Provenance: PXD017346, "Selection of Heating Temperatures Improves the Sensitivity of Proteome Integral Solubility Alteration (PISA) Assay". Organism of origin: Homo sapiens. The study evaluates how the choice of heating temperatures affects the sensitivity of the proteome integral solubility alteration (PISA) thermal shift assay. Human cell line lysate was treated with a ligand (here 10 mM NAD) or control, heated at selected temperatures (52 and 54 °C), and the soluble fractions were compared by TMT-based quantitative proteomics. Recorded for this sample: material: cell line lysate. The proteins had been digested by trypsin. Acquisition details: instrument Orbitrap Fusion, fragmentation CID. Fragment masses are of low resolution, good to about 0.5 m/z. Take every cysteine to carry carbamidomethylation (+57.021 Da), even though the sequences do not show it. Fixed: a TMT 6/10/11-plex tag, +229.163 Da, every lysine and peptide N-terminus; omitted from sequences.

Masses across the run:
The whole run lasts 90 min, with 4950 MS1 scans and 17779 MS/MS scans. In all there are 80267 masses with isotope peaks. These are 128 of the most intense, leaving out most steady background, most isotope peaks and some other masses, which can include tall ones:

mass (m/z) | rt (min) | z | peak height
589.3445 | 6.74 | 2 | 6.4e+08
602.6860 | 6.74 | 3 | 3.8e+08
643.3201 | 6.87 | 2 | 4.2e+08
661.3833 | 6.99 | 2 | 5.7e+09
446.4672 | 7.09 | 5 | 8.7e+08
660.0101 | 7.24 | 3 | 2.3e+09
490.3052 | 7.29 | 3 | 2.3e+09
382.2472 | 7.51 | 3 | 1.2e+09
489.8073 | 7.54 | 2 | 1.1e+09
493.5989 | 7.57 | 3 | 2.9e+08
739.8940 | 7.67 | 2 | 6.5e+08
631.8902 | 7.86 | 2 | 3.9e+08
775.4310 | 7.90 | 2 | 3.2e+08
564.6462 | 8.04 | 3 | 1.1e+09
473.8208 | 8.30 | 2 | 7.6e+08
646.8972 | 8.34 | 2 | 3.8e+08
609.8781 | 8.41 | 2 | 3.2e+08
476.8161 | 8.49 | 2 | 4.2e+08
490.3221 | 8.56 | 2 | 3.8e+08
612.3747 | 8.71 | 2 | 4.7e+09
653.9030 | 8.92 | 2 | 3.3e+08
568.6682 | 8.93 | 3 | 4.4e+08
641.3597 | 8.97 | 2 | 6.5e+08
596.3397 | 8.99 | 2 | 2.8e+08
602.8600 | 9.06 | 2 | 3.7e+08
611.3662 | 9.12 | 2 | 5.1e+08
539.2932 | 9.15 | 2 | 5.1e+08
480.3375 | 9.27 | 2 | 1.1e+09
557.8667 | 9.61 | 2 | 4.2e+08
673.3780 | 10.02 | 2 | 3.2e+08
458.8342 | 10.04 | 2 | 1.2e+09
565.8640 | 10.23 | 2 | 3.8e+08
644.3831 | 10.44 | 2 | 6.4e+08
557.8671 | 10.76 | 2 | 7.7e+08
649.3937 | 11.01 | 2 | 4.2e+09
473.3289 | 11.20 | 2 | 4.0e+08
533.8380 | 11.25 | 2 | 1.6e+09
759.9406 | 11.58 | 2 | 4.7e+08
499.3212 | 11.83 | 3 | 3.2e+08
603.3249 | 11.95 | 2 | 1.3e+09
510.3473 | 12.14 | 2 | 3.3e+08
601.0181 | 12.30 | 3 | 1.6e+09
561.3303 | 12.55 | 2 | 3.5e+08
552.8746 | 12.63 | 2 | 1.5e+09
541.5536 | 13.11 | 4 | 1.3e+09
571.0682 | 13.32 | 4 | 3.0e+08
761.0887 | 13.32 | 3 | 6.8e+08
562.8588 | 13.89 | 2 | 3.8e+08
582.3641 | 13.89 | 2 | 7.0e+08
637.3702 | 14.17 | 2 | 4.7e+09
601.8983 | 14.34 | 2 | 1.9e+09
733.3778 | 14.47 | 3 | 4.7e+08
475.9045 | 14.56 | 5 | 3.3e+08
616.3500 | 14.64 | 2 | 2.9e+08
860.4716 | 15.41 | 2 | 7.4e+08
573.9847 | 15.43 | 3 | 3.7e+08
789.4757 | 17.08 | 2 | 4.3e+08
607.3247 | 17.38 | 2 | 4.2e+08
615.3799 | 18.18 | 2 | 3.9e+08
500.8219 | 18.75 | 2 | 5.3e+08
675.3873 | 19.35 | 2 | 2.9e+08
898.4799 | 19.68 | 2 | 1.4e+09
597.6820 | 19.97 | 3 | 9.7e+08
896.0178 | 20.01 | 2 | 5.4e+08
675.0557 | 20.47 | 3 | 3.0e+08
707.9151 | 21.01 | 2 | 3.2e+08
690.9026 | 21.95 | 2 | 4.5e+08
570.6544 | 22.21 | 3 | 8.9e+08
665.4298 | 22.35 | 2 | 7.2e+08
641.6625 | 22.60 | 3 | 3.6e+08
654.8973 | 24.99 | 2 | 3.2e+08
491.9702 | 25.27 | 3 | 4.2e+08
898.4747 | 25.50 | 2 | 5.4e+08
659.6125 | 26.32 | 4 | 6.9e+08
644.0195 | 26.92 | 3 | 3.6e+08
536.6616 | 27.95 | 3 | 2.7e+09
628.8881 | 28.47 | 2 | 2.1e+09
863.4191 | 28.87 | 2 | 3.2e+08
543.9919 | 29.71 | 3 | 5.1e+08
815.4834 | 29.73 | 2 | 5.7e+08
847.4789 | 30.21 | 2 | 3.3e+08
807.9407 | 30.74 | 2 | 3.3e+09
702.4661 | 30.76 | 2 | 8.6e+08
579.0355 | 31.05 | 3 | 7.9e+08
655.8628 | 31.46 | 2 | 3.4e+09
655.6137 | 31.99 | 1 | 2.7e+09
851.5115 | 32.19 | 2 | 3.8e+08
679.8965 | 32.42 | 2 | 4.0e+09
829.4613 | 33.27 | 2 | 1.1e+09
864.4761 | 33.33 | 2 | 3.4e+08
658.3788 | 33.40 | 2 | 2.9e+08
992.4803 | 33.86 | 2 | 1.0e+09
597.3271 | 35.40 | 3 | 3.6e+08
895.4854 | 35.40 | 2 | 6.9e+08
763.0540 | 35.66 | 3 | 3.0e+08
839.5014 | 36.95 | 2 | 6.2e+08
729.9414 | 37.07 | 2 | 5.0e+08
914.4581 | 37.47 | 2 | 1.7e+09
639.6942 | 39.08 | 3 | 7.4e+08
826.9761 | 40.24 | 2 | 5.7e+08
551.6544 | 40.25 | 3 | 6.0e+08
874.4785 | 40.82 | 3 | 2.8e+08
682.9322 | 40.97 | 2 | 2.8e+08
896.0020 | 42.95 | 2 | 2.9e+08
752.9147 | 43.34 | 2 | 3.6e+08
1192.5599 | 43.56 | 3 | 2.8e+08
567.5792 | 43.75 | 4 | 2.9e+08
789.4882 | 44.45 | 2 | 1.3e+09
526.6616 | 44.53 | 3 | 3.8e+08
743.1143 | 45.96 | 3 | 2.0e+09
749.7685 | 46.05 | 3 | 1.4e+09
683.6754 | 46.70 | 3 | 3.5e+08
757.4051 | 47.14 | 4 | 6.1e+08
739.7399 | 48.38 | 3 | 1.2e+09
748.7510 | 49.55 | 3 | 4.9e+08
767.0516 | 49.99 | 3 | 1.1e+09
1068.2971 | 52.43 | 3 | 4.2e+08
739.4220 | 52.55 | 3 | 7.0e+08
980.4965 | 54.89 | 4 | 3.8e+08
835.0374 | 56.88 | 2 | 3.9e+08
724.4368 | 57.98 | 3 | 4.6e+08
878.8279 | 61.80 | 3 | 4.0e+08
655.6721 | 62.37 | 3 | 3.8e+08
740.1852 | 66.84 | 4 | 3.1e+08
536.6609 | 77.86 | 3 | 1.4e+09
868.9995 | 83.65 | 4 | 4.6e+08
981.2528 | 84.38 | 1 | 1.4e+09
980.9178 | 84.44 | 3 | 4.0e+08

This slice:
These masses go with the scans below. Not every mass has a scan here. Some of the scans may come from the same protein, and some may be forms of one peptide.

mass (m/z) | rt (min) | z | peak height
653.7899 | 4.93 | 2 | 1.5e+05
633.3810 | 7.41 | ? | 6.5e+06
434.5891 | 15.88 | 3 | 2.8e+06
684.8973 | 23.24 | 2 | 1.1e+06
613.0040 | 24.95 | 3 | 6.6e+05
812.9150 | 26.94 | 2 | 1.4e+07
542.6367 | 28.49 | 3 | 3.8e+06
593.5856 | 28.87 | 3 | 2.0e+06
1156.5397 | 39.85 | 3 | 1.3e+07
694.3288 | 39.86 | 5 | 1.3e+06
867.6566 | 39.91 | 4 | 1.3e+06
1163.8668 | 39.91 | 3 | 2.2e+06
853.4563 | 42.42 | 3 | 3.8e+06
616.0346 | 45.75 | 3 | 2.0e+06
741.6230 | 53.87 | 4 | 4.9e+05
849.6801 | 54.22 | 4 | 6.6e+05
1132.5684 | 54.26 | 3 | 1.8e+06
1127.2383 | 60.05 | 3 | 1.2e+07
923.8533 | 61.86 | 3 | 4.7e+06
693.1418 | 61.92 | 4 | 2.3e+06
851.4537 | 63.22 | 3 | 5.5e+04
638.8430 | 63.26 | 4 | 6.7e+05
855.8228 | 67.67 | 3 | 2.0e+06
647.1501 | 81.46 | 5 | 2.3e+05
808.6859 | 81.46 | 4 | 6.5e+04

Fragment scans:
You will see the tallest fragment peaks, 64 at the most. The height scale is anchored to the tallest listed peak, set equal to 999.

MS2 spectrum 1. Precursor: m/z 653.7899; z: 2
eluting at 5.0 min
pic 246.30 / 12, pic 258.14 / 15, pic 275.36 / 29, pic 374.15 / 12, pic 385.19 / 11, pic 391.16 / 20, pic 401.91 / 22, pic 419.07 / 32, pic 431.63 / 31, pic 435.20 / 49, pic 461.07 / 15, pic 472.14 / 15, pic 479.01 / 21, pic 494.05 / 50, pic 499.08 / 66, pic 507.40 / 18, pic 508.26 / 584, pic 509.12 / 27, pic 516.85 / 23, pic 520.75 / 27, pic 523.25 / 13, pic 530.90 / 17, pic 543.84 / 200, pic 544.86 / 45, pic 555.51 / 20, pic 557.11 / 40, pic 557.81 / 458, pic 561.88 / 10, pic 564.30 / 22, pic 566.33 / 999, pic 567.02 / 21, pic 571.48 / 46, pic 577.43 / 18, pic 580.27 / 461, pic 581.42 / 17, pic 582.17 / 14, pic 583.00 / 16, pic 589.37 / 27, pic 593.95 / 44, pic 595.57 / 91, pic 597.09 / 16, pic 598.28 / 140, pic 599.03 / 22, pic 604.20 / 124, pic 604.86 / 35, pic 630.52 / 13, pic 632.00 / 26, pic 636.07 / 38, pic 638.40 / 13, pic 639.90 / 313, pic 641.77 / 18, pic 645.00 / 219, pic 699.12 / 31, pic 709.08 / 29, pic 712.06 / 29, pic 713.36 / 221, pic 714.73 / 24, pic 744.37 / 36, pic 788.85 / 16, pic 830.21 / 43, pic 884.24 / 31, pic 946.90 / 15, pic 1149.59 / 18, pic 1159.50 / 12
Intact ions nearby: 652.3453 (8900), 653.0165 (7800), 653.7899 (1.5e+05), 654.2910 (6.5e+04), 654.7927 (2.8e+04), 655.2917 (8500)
Top hit: no confident match

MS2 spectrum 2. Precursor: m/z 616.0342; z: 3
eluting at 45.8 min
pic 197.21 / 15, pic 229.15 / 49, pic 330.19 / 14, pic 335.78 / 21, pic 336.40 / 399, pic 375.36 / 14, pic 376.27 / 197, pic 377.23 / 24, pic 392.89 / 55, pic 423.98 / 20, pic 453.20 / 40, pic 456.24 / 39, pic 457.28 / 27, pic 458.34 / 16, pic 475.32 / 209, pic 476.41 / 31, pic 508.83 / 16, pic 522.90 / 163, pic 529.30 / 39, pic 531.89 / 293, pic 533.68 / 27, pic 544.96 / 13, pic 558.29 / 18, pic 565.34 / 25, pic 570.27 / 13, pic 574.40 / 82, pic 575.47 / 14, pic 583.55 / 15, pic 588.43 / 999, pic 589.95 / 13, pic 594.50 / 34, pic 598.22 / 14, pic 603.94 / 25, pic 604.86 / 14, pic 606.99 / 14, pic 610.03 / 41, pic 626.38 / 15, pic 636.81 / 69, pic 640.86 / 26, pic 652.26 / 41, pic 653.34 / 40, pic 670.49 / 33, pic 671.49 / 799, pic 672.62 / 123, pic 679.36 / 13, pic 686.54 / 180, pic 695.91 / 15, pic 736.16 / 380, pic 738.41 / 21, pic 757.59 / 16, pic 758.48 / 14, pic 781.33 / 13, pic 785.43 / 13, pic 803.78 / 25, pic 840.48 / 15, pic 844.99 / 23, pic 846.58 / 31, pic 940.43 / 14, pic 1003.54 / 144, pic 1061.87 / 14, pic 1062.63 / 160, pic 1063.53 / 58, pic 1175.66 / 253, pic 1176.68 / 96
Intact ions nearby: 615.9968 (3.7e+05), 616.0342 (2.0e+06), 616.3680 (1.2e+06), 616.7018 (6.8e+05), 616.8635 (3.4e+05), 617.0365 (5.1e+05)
Top hit: IWPGYSELPVVK
Conf.: 99%
Source protein: Cyclin-dependent kinase 11A (CDK11A, Q9UQ88)
Annotated peaks:
ion	m/z
y4²⁺	336.40
y1	376.27
y1 M+1	377.23
y5²⁺	392.89
y2	475.32
y2 M+1	476.41
b7-H2O²⁺	522.90
b2	529.30
b7²⁺	531.89
y3	574.40
y3 M+1	575.47
b8²⁺	588.43
precursor-H2O³⁺	610.03
b9²⁺	636.81
y4	671.49
y4 M+1	672.62
b10²⁺	686.54
b11²⁺	736.16
b5	846.58
b7	1062.63
b7 M+1	1063.53
b8	1175.66
b8 M+1	1176.68

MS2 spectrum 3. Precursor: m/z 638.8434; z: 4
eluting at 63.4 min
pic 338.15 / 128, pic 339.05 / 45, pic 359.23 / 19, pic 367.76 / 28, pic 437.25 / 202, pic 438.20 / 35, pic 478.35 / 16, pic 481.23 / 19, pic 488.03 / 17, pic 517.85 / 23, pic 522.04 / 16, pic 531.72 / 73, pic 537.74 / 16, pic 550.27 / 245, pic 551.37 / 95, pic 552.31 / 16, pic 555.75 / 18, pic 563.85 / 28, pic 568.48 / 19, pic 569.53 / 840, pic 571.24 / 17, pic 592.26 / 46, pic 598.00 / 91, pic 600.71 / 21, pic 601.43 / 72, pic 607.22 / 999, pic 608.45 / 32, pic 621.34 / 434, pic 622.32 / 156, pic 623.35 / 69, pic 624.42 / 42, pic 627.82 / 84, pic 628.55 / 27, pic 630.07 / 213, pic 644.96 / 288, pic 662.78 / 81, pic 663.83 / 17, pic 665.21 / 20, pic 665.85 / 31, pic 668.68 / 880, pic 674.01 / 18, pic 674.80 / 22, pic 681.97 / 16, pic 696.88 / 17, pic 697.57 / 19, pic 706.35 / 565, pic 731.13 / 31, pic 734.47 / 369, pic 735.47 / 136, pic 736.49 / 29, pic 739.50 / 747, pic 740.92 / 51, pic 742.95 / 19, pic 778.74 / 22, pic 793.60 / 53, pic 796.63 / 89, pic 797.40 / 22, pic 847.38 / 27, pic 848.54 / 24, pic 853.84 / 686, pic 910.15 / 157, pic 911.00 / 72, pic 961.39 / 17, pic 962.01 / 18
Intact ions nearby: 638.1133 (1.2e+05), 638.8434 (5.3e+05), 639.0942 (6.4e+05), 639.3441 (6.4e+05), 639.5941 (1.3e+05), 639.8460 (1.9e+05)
Top hit: TSGHDHPDVATMLNILALVYR
Conf.: 99%
Source protein: Kinesin light chain 1 (KLC1, Q07866) (or a close relative)
Annotated peaks:
ion	m/z
y2	338.15
y6²⁺	367.76
y3	437.25
y3 M+1	438.20
y4	550.27
y4 M+1	551.37
b14³⁺	569.53
b15³⁺	607.22
y5	621.34
y5 M+1	622.32
y11-H2O²⁺ or b16³⁺	644.96
b17³⁺	668.68
b18³⁺	706.35
y6	734.47
y6 M+1	735.47
y14²⁺ or b13²⁺	796.63
b14²⁺	853.84
b15²⁺	910.15

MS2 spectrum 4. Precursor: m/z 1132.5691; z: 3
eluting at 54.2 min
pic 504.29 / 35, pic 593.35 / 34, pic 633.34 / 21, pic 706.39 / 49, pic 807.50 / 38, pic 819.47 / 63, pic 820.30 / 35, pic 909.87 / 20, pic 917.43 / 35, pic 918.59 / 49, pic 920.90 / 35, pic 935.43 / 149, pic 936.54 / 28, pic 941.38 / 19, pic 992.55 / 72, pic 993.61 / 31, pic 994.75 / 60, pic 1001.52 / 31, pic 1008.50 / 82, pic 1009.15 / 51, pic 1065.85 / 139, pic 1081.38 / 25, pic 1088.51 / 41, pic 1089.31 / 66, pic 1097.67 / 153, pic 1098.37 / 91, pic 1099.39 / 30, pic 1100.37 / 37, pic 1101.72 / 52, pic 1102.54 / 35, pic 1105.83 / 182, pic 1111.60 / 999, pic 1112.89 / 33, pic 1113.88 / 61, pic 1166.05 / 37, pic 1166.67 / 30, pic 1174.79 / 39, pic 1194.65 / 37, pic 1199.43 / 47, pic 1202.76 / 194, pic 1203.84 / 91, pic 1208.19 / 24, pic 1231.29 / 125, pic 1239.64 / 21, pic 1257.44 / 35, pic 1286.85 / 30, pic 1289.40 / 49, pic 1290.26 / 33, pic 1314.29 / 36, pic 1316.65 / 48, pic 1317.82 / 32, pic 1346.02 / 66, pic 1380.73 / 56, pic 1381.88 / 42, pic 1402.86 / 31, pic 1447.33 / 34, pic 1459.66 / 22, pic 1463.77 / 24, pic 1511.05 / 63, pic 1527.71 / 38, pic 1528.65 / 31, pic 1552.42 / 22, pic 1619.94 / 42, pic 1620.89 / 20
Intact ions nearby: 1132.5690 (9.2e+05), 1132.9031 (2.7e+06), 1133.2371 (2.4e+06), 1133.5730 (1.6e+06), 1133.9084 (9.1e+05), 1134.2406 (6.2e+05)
Top hit: SYILTQGPLPNTCGHFWEM[Oxidation]VWEQK
Conf.: 99%
Source protein: Tyrosine-protein phosphatase non-receptor type 1 (PTPN1, P18031)
Annotated peaks:
ion	m/z
y2	504.29
b3	593.35
y3	633.34
b4	706.39
b5	807.50
y4	819.47
y4 M+1	820.30
b7	992.55
b7 M+1	993.61
b16²⁺	1008.50
y6	1065.85
y15²⁺	1097.67
b17²⁺	1101.72
b18²⁺	1166.05
y7	1194.65
b9 or y17²⁺	1202.76
y18²⁺	1231.29
b19²⁺	1239.64
y8	1380.73
y8 M+1	1381.88
y9	1527.71
y9 M+1	1528.65

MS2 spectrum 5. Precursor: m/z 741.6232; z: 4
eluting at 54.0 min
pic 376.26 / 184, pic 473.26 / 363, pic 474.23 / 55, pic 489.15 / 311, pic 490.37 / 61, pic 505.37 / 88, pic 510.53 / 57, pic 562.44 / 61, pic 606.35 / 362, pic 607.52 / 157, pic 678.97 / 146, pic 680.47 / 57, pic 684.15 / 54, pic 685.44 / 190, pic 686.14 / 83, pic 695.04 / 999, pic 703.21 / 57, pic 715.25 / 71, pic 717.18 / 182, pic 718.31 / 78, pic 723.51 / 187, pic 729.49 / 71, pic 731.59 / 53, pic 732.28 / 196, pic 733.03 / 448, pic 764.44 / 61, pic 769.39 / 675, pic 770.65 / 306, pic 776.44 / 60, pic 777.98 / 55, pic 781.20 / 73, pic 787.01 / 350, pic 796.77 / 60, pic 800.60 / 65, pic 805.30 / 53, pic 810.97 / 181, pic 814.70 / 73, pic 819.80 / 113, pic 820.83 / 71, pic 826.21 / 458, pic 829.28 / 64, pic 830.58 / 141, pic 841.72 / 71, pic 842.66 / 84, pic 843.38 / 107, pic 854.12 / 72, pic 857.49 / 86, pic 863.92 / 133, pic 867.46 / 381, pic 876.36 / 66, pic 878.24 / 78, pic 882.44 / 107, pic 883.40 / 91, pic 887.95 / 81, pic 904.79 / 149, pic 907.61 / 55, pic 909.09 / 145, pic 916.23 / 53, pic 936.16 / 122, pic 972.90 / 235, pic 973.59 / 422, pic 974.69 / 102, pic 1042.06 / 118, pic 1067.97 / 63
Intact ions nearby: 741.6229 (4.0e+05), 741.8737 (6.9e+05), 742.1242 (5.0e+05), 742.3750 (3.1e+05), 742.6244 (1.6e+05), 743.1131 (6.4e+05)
Top hit: none found

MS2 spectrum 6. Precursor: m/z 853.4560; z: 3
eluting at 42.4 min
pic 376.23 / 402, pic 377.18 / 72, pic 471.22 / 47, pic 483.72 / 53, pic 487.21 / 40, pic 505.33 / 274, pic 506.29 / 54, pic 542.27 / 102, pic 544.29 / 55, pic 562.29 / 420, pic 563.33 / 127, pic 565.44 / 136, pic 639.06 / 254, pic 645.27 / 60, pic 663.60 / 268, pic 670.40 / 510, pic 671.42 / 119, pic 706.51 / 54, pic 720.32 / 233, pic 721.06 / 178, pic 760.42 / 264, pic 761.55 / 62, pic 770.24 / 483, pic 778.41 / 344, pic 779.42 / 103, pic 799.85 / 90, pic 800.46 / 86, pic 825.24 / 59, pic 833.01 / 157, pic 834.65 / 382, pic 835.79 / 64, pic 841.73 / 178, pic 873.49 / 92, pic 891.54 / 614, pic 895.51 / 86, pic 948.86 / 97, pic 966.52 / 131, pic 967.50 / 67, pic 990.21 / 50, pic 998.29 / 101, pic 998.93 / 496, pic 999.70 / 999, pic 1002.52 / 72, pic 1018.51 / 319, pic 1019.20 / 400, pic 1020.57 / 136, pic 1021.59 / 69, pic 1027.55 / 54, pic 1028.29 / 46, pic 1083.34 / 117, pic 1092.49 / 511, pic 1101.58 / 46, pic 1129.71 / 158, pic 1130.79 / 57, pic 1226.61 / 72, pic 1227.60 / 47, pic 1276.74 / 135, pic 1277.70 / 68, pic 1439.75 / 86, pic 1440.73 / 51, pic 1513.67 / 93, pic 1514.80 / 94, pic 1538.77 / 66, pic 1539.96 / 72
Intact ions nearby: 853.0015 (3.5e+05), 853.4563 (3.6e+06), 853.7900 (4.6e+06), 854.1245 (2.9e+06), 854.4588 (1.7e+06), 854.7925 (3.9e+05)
Top hit: QIAQPGAAYFYVELDTGEK
Conf.: 99%
Source protein: CWF19-like protein 1 (CWF19L1, Q69YN2)
Annotated peaks:
ion	m/z
y1	376.23
y1 M+1	377.18
b2	471.22
y2	505.33
y2 M+1	506.29
b3	542.27
y3-H2O	544.29
y3	562.29
y3 M+1	563.33
b9²⁺	565.44
b10²⁺	639.06
y4	663.60
b4	670.40
b4 M+1	671.42
y10-H2O²⁺	706.51
b11²⁺	720.32
y5-H2O	760.42
y5-H2O M+1	761.55
b12²⁺	770.24
y5	778.41
y5 M+1	779.42
b13²⁺	834.65
y6-H2O	873.49
y6	891.54
b7	895.51
b15²⁺	948.86
b8	966.52
b8 M+1	967.50
b16-H2O²⁺	990.21
b16²⁺	998.93
y7-H2O	1002.52
b17-H2O²⁺	1018.51
y7	1020.57
y7 M+1	1021.59
b17²⁺	1027.55
b18-H2O²⁺	1083.34
b18²⁺	1092.49
b9	1129.71
b9 M+1	1130.79
b10	1276.74
b10 M+1	1277.70
b11	1439.75
b11 M+1	1440.73
b12	1538.77
b12 M+1	1539.96

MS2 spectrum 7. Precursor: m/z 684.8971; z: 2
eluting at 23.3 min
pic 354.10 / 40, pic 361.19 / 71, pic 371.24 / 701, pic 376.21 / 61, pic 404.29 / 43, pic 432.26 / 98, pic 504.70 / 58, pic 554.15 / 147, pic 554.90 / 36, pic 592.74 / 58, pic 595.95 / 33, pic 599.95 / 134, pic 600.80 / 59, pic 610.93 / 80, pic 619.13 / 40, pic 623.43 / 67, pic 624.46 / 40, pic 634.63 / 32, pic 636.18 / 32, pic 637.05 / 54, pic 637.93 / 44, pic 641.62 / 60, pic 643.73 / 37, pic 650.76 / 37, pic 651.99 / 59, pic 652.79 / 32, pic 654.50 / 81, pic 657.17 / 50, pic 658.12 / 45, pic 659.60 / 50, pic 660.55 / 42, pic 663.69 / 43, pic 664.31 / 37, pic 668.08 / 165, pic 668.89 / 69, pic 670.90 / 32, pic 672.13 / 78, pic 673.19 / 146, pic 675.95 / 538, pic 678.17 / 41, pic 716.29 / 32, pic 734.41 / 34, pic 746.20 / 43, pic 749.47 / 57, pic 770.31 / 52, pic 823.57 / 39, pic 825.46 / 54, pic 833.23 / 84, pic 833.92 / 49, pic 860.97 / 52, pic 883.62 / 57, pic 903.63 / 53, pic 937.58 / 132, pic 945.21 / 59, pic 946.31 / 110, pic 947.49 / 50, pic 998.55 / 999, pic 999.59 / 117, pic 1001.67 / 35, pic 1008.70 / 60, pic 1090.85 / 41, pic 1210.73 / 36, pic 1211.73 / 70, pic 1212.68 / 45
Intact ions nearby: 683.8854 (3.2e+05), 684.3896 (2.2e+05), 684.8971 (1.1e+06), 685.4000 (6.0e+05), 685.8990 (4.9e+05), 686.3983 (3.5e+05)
Top hit: MAPQLIDPVR
Conf.: 98%
Source protein: Zinc finger and BTB domain-containing protein 2 (ZBTB2, Q8N680)
Annotated peaks:
ion	m/z
b1	361.19
y3	371.24
a2	404.29
b2	432.26
precursor-H2O²⁺	675.95
b6	883.62
y8	937.58
b7	998.55
b7 M+1	999.59

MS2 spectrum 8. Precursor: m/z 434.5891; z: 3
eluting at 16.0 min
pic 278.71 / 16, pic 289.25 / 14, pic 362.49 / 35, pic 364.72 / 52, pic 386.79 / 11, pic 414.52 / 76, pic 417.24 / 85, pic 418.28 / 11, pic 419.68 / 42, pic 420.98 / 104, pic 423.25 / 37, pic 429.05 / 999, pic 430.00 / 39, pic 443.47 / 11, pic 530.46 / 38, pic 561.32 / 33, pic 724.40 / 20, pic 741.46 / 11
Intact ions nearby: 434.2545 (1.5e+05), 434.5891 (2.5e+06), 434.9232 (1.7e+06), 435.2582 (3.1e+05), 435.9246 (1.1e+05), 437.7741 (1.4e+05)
Top hit: AIFQT[Dehydrated]IQNR
Conf.: 85%
Source protein: Importin-7 (IPO7, O95373)
Annotated peaks:
ion	m/z
y6-H2O²⁺	362.49
b2	414.52
y3	417.24
y3 M+1	418.28
precursor-H2O³⁺	429.05
y4	530.46
b3	561.32
y6	741.46

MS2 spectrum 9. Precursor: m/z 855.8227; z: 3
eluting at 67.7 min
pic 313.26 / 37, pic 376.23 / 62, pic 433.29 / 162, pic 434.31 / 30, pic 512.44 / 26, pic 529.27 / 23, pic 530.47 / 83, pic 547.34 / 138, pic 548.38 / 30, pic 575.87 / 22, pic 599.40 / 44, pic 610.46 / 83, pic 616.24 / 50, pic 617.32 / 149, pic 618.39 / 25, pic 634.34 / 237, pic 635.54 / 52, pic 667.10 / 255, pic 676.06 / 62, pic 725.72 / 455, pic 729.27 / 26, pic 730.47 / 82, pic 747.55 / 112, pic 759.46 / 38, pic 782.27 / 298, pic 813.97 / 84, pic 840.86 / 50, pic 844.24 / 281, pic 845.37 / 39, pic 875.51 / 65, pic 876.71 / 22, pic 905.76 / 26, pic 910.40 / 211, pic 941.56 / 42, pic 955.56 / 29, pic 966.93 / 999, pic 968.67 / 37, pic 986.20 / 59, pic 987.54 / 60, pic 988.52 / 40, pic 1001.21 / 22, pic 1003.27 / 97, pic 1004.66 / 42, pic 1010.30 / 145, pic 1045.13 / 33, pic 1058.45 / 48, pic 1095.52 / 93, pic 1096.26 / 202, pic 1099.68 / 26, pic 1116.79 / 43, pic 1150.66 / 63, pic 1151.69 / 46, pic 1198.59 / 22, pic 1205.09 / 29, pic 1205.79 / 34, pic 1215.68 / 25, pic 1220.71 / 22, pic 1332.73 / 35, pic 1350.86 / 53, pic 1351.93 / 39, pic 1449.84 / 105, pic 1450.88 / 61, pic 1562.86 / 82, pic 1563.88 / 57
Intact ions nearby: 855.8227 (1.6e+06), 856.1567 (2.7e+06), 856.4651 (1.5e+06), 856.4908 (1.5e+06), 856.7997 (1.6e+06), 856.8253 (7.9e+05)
Top hit: TVTDLVEYSIVIQQLSNGK
Conf.: 99%
Source protein: Dolichyl-diphosphooligosaccharide--protein glycosyltransferase 48 kDa subunit (DDOST, P39656)
Annotated peaks:
ion	m/z
y1	376.23
y2	433.29
y2 M+1	434.31
y3-H2O	529.27
y3	547.34
y3 M+1	548.38
y9-H2O²⁺	599.40
b9-H2O²⁺	610.46
y4-NH3	617.32
y4	634.34
b10-H2O²⁺	667.10
b10²⁺	676.06
b11²⁺	725.72
y5-NH3	730.47
y5	747.55
b5	759.46
b12²⁺	782.27
y6	875.51
y6 M+1	876.71
b14²⁺	910.40
b15²⁺	966.93
b7	987.54
b7 M+1	988.52
b16-H2O²⁺	1001.21
b16²⁺	1010.30
b18²⁺	1095.52
y8-NH3	1099.68
y8	1116.79
b8	1150.66
b8 M+1	1151.69
y9	1215.68
b10-H2O	1332.73
b10	1350.86
b10 M+1	1351.93
b11	1449.84
b11 M+1	1450.88
b12	1562.86
b12 M+1	1563.88

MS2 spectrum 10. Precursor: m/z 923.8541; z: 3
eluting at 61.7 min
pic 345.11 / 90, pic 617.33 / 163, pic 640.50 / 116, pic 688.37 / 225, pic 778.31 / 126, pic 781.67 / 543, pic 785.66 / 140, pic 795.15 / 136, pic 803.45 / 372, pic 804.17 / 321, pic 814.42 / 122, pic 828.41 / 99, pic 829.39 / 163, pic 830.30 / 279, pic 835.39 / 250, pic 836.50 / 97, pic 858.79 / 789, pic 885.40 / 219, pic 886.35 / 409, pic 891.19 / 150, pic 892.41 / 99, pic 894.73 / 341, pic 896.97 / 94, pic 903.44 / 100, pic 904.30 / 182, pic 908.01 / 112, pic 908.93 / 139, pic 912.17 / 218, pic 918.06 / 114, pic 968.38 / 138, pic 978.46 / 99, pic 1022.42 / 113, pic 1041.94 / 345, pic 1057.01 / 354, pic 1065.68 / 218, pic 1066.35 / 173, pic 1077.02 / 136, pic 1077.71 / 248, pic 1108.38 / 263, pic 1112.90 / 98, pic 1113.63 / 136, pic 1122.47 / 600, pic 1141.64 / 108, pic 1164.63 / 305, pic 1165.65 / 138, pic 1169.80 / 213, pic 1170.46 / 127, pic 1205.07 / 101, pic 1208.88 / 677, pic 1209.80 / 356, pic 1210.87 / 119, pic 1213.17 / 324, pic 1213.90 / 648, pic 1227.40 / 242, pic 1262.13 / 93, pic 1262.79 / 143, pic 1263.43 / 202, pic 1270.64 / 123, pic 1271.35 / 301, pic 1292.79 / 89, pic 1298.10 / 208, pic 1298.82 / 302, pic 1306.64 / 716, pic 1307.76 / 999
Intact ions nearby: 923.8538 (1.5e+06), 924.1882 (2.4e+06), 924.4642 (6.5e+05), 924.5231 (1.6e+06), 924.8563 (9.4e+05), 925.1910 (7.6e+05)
Top hit: DSGQAFSLEQLRPLLASSLPLAAR
Conf.: 99%
Source protein: E3 ubiquitin-protein ligase RNF31 (RNF31, Q96EP0)
Annotated peaks:
ion	m/z
b4	617.33
y6	640.50
b5	688.37
b12²⁺	781.67
y15²⁺	803.45
y8	814.42
b13²⁺	830.30
b6	835.39
b6 M+1	836.50
y9	885.40
b14²⁺	886.35
precursor-H2O³⁺	918.06
y18²⁺	968.38
b16²⁺	978.46
b17²⁺	1022.42
y19²⁺	1041.94
b18²⁺	1065.68
y20²⁺	1077.02
b19²⁺	1122.47
y21²⁺	1141.64
b9	1164.63
b9 M+1	1165.65
y22²⁺	1169.80
y12	1208.88
y12 M+1	1209.80
y23²⁺	1213.17
b21²⁺	1227.40
b22²⁺	1262.79
b10	1292.79
b23²⁺	1298.10

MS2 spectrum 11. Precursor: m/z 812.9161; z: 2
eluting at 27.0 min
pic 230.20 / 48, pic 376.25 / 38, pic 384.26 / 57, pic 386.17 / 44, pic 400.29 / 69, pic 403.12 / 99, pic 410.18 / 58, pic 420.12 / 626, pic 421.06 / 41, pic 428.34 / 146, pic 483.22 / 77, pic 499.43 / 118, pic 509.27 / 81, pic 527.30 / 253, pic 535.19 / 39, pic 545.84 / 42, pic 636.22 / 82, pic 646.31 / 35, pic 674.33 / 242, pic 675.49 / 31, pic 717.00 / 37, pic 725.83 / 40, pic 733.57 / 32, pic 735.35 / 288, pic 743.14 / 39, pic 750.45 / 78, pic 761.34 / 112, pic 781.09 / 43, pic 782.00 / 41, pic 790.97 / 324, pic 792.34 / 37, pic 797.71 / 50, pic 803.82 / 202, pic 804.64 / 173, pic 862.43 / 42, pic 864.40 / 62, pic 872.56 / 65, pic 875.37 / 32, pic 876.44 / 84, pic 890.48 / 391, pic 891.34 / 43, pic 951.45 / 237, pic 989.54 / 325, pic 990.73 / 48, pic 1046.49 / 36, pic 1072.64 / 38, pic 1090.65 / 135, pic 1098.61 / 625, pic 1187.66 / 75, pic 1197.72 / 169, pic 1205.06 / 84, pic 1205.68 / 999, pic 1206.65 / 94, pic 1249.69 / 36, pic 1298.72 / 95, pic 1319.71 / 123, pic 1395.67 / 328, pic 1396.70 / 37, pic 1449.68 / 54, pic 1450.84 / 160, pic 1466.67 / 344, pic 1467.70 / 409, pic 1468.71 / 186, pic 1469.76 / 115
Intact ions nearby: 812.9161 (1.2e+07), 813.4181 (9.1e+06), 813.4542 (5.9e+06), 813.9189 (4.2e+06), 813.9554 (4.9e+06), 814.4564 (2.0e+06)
Top hit: PTVFSEVTDNMR
Conf.: 99%
Source protein: Retinaldehyde dehydrogenase 3 (ALDH1A3, P47895)
Annotated peaks:
ion	m/z
a2	400.29
y3-NH3	403.12
b2-H2O	410.18
y3	420.12
y3 M+1	421.06
b2	428.34
a3	499.43
b3-H2O	509.27
b3	527.30
y4	535.19
y5	636.22
b4	674.33
b4 M+1	675.49
a5	733.57
y6	735.35
b5	761.34
precursor-H2O²⁺	803.82
a6	862.43
y7	864.40
b6-H2O	872.56
b6	890.48
b6 M+1	891.34
y8	951.45
b7	989.54
b7 M+1	990.73
b8-H2O	1072.64
b8	1090.65
y9	1098.61
b9-H2O	1187.66
y10	1197.72
b9	1205.68
b9 M+1	1206.65
y11	1298.72
b10	1319.71
b11	1450.84

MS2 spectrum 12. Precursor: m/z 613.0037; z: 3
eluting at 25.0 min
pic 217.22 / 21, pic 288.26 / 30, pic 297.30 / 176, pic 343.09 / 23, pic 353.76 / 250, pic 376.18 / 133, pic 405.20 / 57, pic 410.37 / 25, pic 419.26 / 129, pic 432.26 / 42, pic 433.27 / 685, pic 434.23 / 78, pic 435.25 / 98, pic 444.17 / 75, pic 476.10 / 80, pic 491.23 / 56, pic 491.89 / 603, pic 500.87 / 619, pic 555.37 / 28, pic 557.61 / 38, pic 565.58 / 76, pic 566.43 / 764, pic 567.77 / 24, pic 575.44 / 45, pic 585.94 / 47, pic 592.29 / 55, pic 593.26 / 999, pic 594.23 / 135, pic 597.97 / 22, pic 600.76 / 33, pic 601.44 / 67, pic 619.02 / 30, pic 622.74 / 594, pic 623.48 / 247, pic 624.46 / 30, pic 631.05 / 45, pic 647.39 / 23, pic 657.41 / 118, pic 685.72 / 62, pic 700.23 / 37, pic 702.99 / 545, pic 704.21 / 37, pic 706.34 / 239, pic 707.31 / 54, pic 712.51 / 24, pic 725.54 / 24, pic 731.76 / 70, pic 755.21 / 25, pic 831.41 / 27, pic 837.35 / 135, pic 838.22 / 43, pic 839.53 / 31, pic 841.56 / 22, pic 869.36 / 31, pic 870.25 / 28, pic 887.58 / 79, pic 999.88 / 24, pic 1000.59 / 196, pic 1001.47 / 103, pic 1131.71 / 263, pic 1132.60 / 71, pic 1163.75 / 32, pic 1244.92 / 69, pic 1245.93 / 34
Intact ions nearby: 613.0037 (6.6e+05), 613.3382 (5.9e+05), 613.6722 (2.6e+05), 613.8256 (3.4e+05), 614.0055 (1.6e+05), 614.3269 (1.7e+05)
Top hit: IEEGQTLMICGK
Conf.: 99%
Source protein: DNA repair and recombination protein RAD54B (RAD54B, Q9Y620)
Annotated peaks:
ion	m/z
y2²⁺	217.22
y3²⁺	297.30
b1	343.09
y4²⁺	353.76
y1	376.18
y5²⁺	419.26
y2	433.27
y2 M+1	434.23
b6-H2O²⁺	435.25
y6²⁺	476.10
b7-H2O²⁺	491.89
b7²⁺	500.87
b8²⁺	566.43
y3	593.26
y3 M+1	594.23
b3	601.44
y9²⁺	619.02
b9²⁺	622.74
b10²⁺	702.99
y4	706.34
y4 M+1	707.31
y5	837.35
y5 M+1	838.22
b6	887.58
b7	1000.59
b7 M+1	1001.47
b8	1131.71
b8 M+1	1132.60

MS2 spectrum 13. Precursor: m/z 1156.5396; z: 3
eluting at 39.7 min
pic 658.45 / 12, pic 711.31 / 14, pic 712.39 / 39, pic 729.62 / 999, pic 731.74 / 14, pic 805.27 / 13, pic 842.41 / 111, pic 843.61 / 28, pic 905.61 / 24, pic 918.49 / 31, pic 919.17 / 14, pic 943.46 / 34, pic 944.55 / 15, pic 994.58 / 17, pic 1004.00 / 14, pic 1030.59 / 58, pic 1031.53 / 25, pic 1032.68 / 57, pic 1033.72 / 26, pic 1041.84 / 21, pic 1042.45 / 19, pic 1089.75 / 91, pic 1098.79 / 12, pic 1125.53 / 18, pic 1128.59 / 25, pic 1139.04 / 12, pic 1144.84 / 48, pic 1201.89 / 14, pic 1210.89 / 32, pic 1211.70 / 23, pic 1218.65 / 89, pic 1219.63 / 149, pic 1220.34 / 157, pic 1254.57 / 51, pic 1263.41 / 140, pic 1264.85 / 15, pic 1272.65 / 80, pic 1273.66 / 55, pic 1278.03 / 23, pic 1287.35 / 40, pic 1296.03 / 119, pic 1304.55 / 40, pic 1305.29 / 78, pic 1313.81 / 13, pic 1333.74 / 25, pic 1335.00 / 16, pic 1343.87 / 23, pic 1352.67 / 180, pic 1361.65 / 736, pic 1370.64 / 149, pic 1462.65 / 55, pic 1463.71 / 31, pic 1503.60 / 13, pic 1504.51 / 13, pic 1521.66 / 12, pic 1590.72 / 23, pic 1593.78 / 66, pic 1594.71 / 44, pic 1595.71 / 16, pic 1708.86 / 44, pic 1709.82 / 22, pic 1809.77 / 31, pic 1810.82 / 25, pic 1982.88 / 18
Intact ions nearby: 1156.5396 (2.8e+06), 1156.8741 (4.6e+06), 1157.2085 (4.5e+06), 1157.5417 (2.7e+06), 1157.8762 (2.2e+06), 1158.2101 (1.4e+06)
Top hit: TPDDFLNSVDEMDTGDTINQSTLPSQQNR
Conf.: 99%
Source protein: Transcriptional coactivator YAP1 (YAP1, P46937)
Annotated peaks:
ion	m/z
y6-NH3	712.39
y6	729.62
y7	842.41
y7 M+1	843.61
b14²⁺	905.61
b6	918.49
y8	943.46
y8 M+1	944.55
y9	1030.59
y9 M+1	1031.53
b7	1032.68
b7 M+1	1033.72
b18-H2O²⁺	1089.75
b9 or y22²⁺	1218.65
b20²⁺	1219.63
b21²⁺	1263.41
y11	1272.65
y11 M+1	1273.66
b22-H2O²⁺	1304.55
b10	1333.74
b11	1462.65
b11 M+1	1463.71
b12	1593.78
b12 M+1	1594.71
b13	1708.86
b13 M+1	1709.82
b14	1809.77
b14 M+1	1810.82

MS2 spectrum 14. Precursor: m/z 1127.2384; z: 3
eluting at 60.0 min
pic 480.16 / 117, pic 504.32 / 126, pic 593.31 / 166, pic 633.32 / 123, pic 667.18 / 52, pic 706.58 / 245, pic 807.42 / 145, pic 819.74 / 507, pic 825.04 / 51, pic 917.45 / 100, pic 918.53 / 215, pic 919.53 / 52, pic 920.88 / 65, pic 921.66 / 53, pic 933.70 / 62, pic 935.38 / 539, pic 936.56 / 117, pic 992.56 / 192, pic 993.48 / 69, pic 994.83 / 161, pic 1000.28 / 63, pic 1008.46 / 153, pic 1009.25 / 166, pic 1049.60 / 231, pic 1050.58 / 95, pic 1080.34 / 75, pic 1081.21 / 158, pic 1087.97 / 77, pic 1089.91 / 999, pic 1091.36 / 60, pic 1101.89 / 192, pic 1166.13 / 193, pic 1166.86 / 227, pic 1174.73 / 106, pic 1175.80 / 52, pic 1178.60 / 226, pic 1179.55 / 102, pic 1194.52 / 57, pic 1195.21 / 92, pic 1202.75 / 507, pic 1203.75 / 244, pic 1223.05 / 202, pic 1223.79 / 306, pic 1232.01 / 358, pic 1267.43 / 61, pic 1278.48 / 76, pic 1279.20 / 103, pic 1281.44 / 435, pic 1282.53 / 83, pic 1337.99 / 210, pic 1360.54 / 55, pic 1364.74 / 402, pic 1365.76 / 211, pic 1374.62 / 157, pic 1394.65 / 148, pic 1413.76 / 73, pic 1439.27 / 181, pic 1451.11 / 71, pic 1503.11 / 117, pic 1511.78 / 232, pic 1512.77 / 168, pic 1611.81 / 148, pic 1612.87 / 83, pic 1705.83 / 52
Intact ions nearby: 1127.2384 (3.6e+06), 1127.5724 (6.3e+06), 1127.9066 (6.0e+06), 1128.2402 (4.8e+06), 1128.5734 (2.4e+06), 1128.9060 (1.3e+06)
Against scan 4, this peptide measures about 15.99 Da lighter. Recurring here: that scan's b4, b5, b7, b16²⁺, b17²⁺, b18²⁺, y2 and y3. Moved by the same mass, divided by the ion's charge: that scan's b19²⁺ to 1232.01, y6 to 1049.60, y7 to 1178.60, y8 to 1364.74, y9 to 1511.78.
Top hit: SYILTQGPLPNTCGHFWEMVWEQK
Conf.: 99%
Source protein: Tyrosine-protein phosphatase non-receptor type 1 (PTPN1, P18031)
Annotated peaks:
ion	m/z
b2	480.16
y2	504.32
b3	593.31
y3	633.32
b4	706.58
b5	807.42
y10²⁺	825.04
y5	918.53
y5 M+1	919.53
y12²⁺	933.70
b15²⁺	935.38
b7	992.56
b7 M+1	993.48
b16²⁺	1008.46
y6	1049.60
y6 M+1	1050.58
y15²⁺	1089.91
b17²⁺	1101.89
b18²⁺	1166.13
a9	1174.73
y7	1178.60
y7 M+1	1179.55
y17²⁺	1194.52
b9	1202.75
b9 M+1	1203.75
b19²⁺	1232.01
b20²⁺	1281.44
y20²⁺	1337.99
y8	1364.74
y8 M+1	1365.76
b21²⁺	1374.62
y21²⁺	1394.65
b11	1413.76
b23²⁺	1503.11
y9	1511.78
y9 M+1	1512.77
y11	1705.83

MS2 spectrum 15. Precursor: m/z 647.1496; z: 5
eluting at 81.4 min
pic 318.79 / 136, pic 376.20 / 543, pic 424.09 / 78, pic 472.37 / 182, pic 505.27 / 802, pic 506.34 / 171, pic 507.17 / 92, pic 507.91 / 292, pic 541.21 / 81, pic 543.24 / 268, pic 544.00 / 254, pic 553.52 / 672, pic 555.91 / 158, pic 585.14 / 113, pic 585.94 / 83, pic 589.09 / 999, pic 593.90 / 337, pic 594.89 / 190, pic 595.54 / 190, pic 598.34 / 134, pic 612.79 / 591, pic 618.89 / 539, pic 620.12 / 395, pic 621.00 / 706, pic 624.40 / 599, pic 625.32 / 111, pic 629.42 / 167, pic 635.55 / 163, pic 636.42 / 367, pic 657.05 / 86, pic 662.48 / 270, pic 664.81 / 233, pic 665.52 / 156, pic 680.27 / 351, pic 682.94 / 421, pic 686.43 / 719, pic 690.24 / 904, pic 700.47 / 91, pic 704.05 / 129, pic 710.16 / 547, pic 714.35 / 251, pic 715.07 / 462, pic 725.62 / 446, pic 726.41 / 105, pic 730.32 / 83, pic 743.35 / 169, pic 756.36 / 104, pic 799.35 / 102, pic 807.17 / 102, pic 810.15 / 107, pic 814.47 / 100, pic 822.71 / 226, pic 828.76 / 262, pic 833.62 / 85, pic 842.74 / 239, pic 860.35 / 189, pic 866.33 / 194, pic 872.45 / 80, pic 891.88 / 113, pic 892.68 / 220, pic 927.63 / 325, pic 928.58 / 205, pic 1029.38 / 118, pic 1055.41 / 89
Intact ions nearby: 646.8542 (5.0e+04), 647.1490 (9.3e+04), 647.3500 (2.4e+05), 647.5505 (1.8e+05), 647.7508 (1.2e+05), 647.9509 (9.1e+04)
Top hit: GVVISEEAATAAVQGAVAMAAPMAGLMEK
Conf.: 90%
Source protein: (E3-independent) E2 ubiquitin-conjugating enzyme (UBE2O, Q9C0C9)
Annotated peaks:
ion	m/z
y3²⁺	318.79
y1	376.20
y2	505.27
y2 M+1	506.34
y8²⁺	553.52
b4	598.34
y10²⁺	624.40
y3	636.42
y12²⁺	725.62
b15²⁺	807.17
b6	814.47
b16-H2O²⁺	833.62
b16²⁺	842.74
b17²⁺	891.88
b18²⁺	927.63

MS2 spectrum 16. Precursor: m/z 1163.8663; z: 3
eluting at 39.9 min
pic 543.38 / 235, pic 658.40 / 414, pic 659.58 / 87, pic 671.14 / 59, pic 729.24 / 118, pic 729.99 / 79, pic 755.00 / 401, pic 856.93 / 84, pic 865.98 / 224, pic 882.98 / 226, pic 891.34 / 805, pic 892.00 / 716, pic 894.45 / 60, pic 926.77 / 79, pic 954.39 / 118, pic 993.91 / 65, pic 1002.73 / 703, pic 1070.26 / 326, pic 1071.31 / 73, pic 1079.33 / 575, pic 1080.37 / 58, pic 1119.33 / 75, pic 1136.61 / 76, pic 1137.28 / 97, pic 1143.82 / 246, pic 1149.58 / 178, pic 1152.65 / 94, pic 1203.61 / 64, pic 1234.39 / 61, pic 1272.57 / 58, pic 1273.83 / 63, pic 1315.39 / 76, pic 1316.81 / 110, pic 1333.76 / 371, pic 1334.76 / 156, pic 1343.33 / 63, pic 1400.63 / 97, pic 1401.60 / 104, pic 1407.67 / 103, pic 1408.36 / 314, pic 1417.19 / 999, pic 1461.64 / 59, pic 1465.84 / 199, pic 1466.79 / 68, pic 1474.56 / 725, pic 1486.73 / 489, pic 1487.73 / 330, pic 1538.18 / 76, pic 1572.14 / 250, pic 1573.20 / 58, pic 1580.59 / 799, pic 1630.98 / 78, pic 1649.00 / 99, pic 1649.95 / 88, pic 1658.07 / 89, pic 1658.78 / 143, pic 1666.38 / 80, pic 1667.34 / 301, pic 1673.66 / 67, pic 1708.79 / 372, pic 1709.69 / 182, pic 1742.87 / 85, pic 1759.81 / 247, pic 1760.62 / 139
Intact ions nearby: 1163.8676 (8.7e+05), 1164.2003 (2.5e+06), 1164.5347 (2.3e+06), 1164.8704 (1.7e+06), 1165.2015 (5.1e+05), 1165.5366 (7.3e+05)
Top hit: TPDDFLNSVDEMDTGDTINQSTLPSQQNR and a sodium ion in place of a proton (+21.982 Da), position not fixed by the fragments
Conf.: 40%
Source protein: Transcriptional coactivator YAP1 (YAP1, P46937), if the peptide is right
Annotated peaks:
ion	m/z
b3	543.38
b4	658.40
b4 M+1	659.58
b13²⁺	865.98
b16²⁺	1002.73
y19²⁺	1079.33
y20²⁺	1136.61
y11	1272.57
b10	1333.76
b10 M+1	1334.76
y24²⁺	1343.33
y25-H2O²⁺	1407.67
y26²⁺	1474.56
y13	1486.73
y13 M+1	1487.73
y28²⁺	1580.59
y16-NH3	1742.87
y16	1759.81
y16 M+1	1760.62

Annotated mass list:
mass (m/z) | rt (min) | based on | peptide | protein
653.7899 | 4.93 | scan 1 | no label | -
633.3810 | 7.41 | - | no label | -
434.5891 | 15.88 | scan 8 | AIFQT[Dehydrated]IQNR | IPO7
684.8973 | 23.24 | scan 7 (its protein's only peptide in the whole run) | MAPQLIDPVR | ZBTB2 (rests on one peptide)
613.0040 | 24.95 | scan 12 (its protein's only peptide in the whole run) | IEEGQTLMICGK | RAD54B (rests on one peptide)
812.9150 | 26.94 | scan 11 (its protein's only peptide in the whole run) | PTVFSEVTDNMR | ALDH1A3 (rests on one peptide)
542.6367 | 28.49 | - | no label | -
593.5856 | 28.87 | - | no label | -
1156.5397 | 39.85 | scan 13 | TPDDFLNSVDEMDTGDTINQSTLPSQQNR | YAP1
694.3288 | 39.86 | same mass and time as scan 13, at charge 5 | TPDDFLNSVDEMDTGDTINQSTLPSQQNR | YAP1
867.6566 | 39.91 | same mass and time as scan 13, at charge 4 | TPDDFLNSVDEMDTGDTINQSTLPSQQNR | YAP1
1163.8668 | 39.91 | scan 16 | TPDDFLNSVDEMDTGDTINQSTLPSQQNR, carrying a sodium ion in place of a proton (+21.982 Da) at an undetermined site (only a guess) | YAP1, if the peptide is right
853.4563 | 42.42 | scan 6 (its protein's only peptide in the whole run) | QIAQPGAAYFYVELDTGEK | CWF19L1 (rests on one peptide)
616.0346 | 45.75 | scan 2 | IWPGYSELPVVK | CDK11A
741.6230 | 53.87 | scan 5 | no label | -
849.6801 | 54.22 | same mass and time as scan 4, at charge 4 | SYILTQGPLPNTCGHFWEM[Oxidation]VWEQK | PTPN1
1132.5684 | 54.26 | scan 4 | SYILTQGPLPNTCGHFWEM[Oxidation]VWEQK | PTPN1
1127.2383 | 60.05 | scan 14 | SYILTQGPLPNTCGHFWEMVWEQK | PTPN1
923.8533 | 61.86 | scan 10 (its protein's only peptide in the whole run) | DSGQAFSLEQLRPLLASSLPLAAR | RNF31 (rests on one peptide)
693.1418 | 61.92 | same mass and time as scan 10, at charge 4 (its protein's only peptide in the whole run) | DSGQAFSLEQLRPLLASSLPLAAR | RNF31 (rests on one peptide)
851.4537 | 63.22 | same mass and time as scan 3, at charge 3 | TSGHDHPDVATMLNILALVYR | KLC1 (or a close relative)
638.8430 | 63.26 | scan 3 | TSGHDHPDVATMLNILALVYR | KLC1 (or a close relative)
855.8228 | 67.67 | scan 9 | TVTDLVEYSIVIQQLSNGK | DDOST
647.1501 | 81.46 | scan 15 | GVVISEEAATAAVQGAVAMAAPMAGLMEK | UBE2O
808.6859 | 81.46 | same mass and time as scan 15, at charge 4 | GVVISEEAATAAVQGAVAMAAPMAGLMEK | UBE2O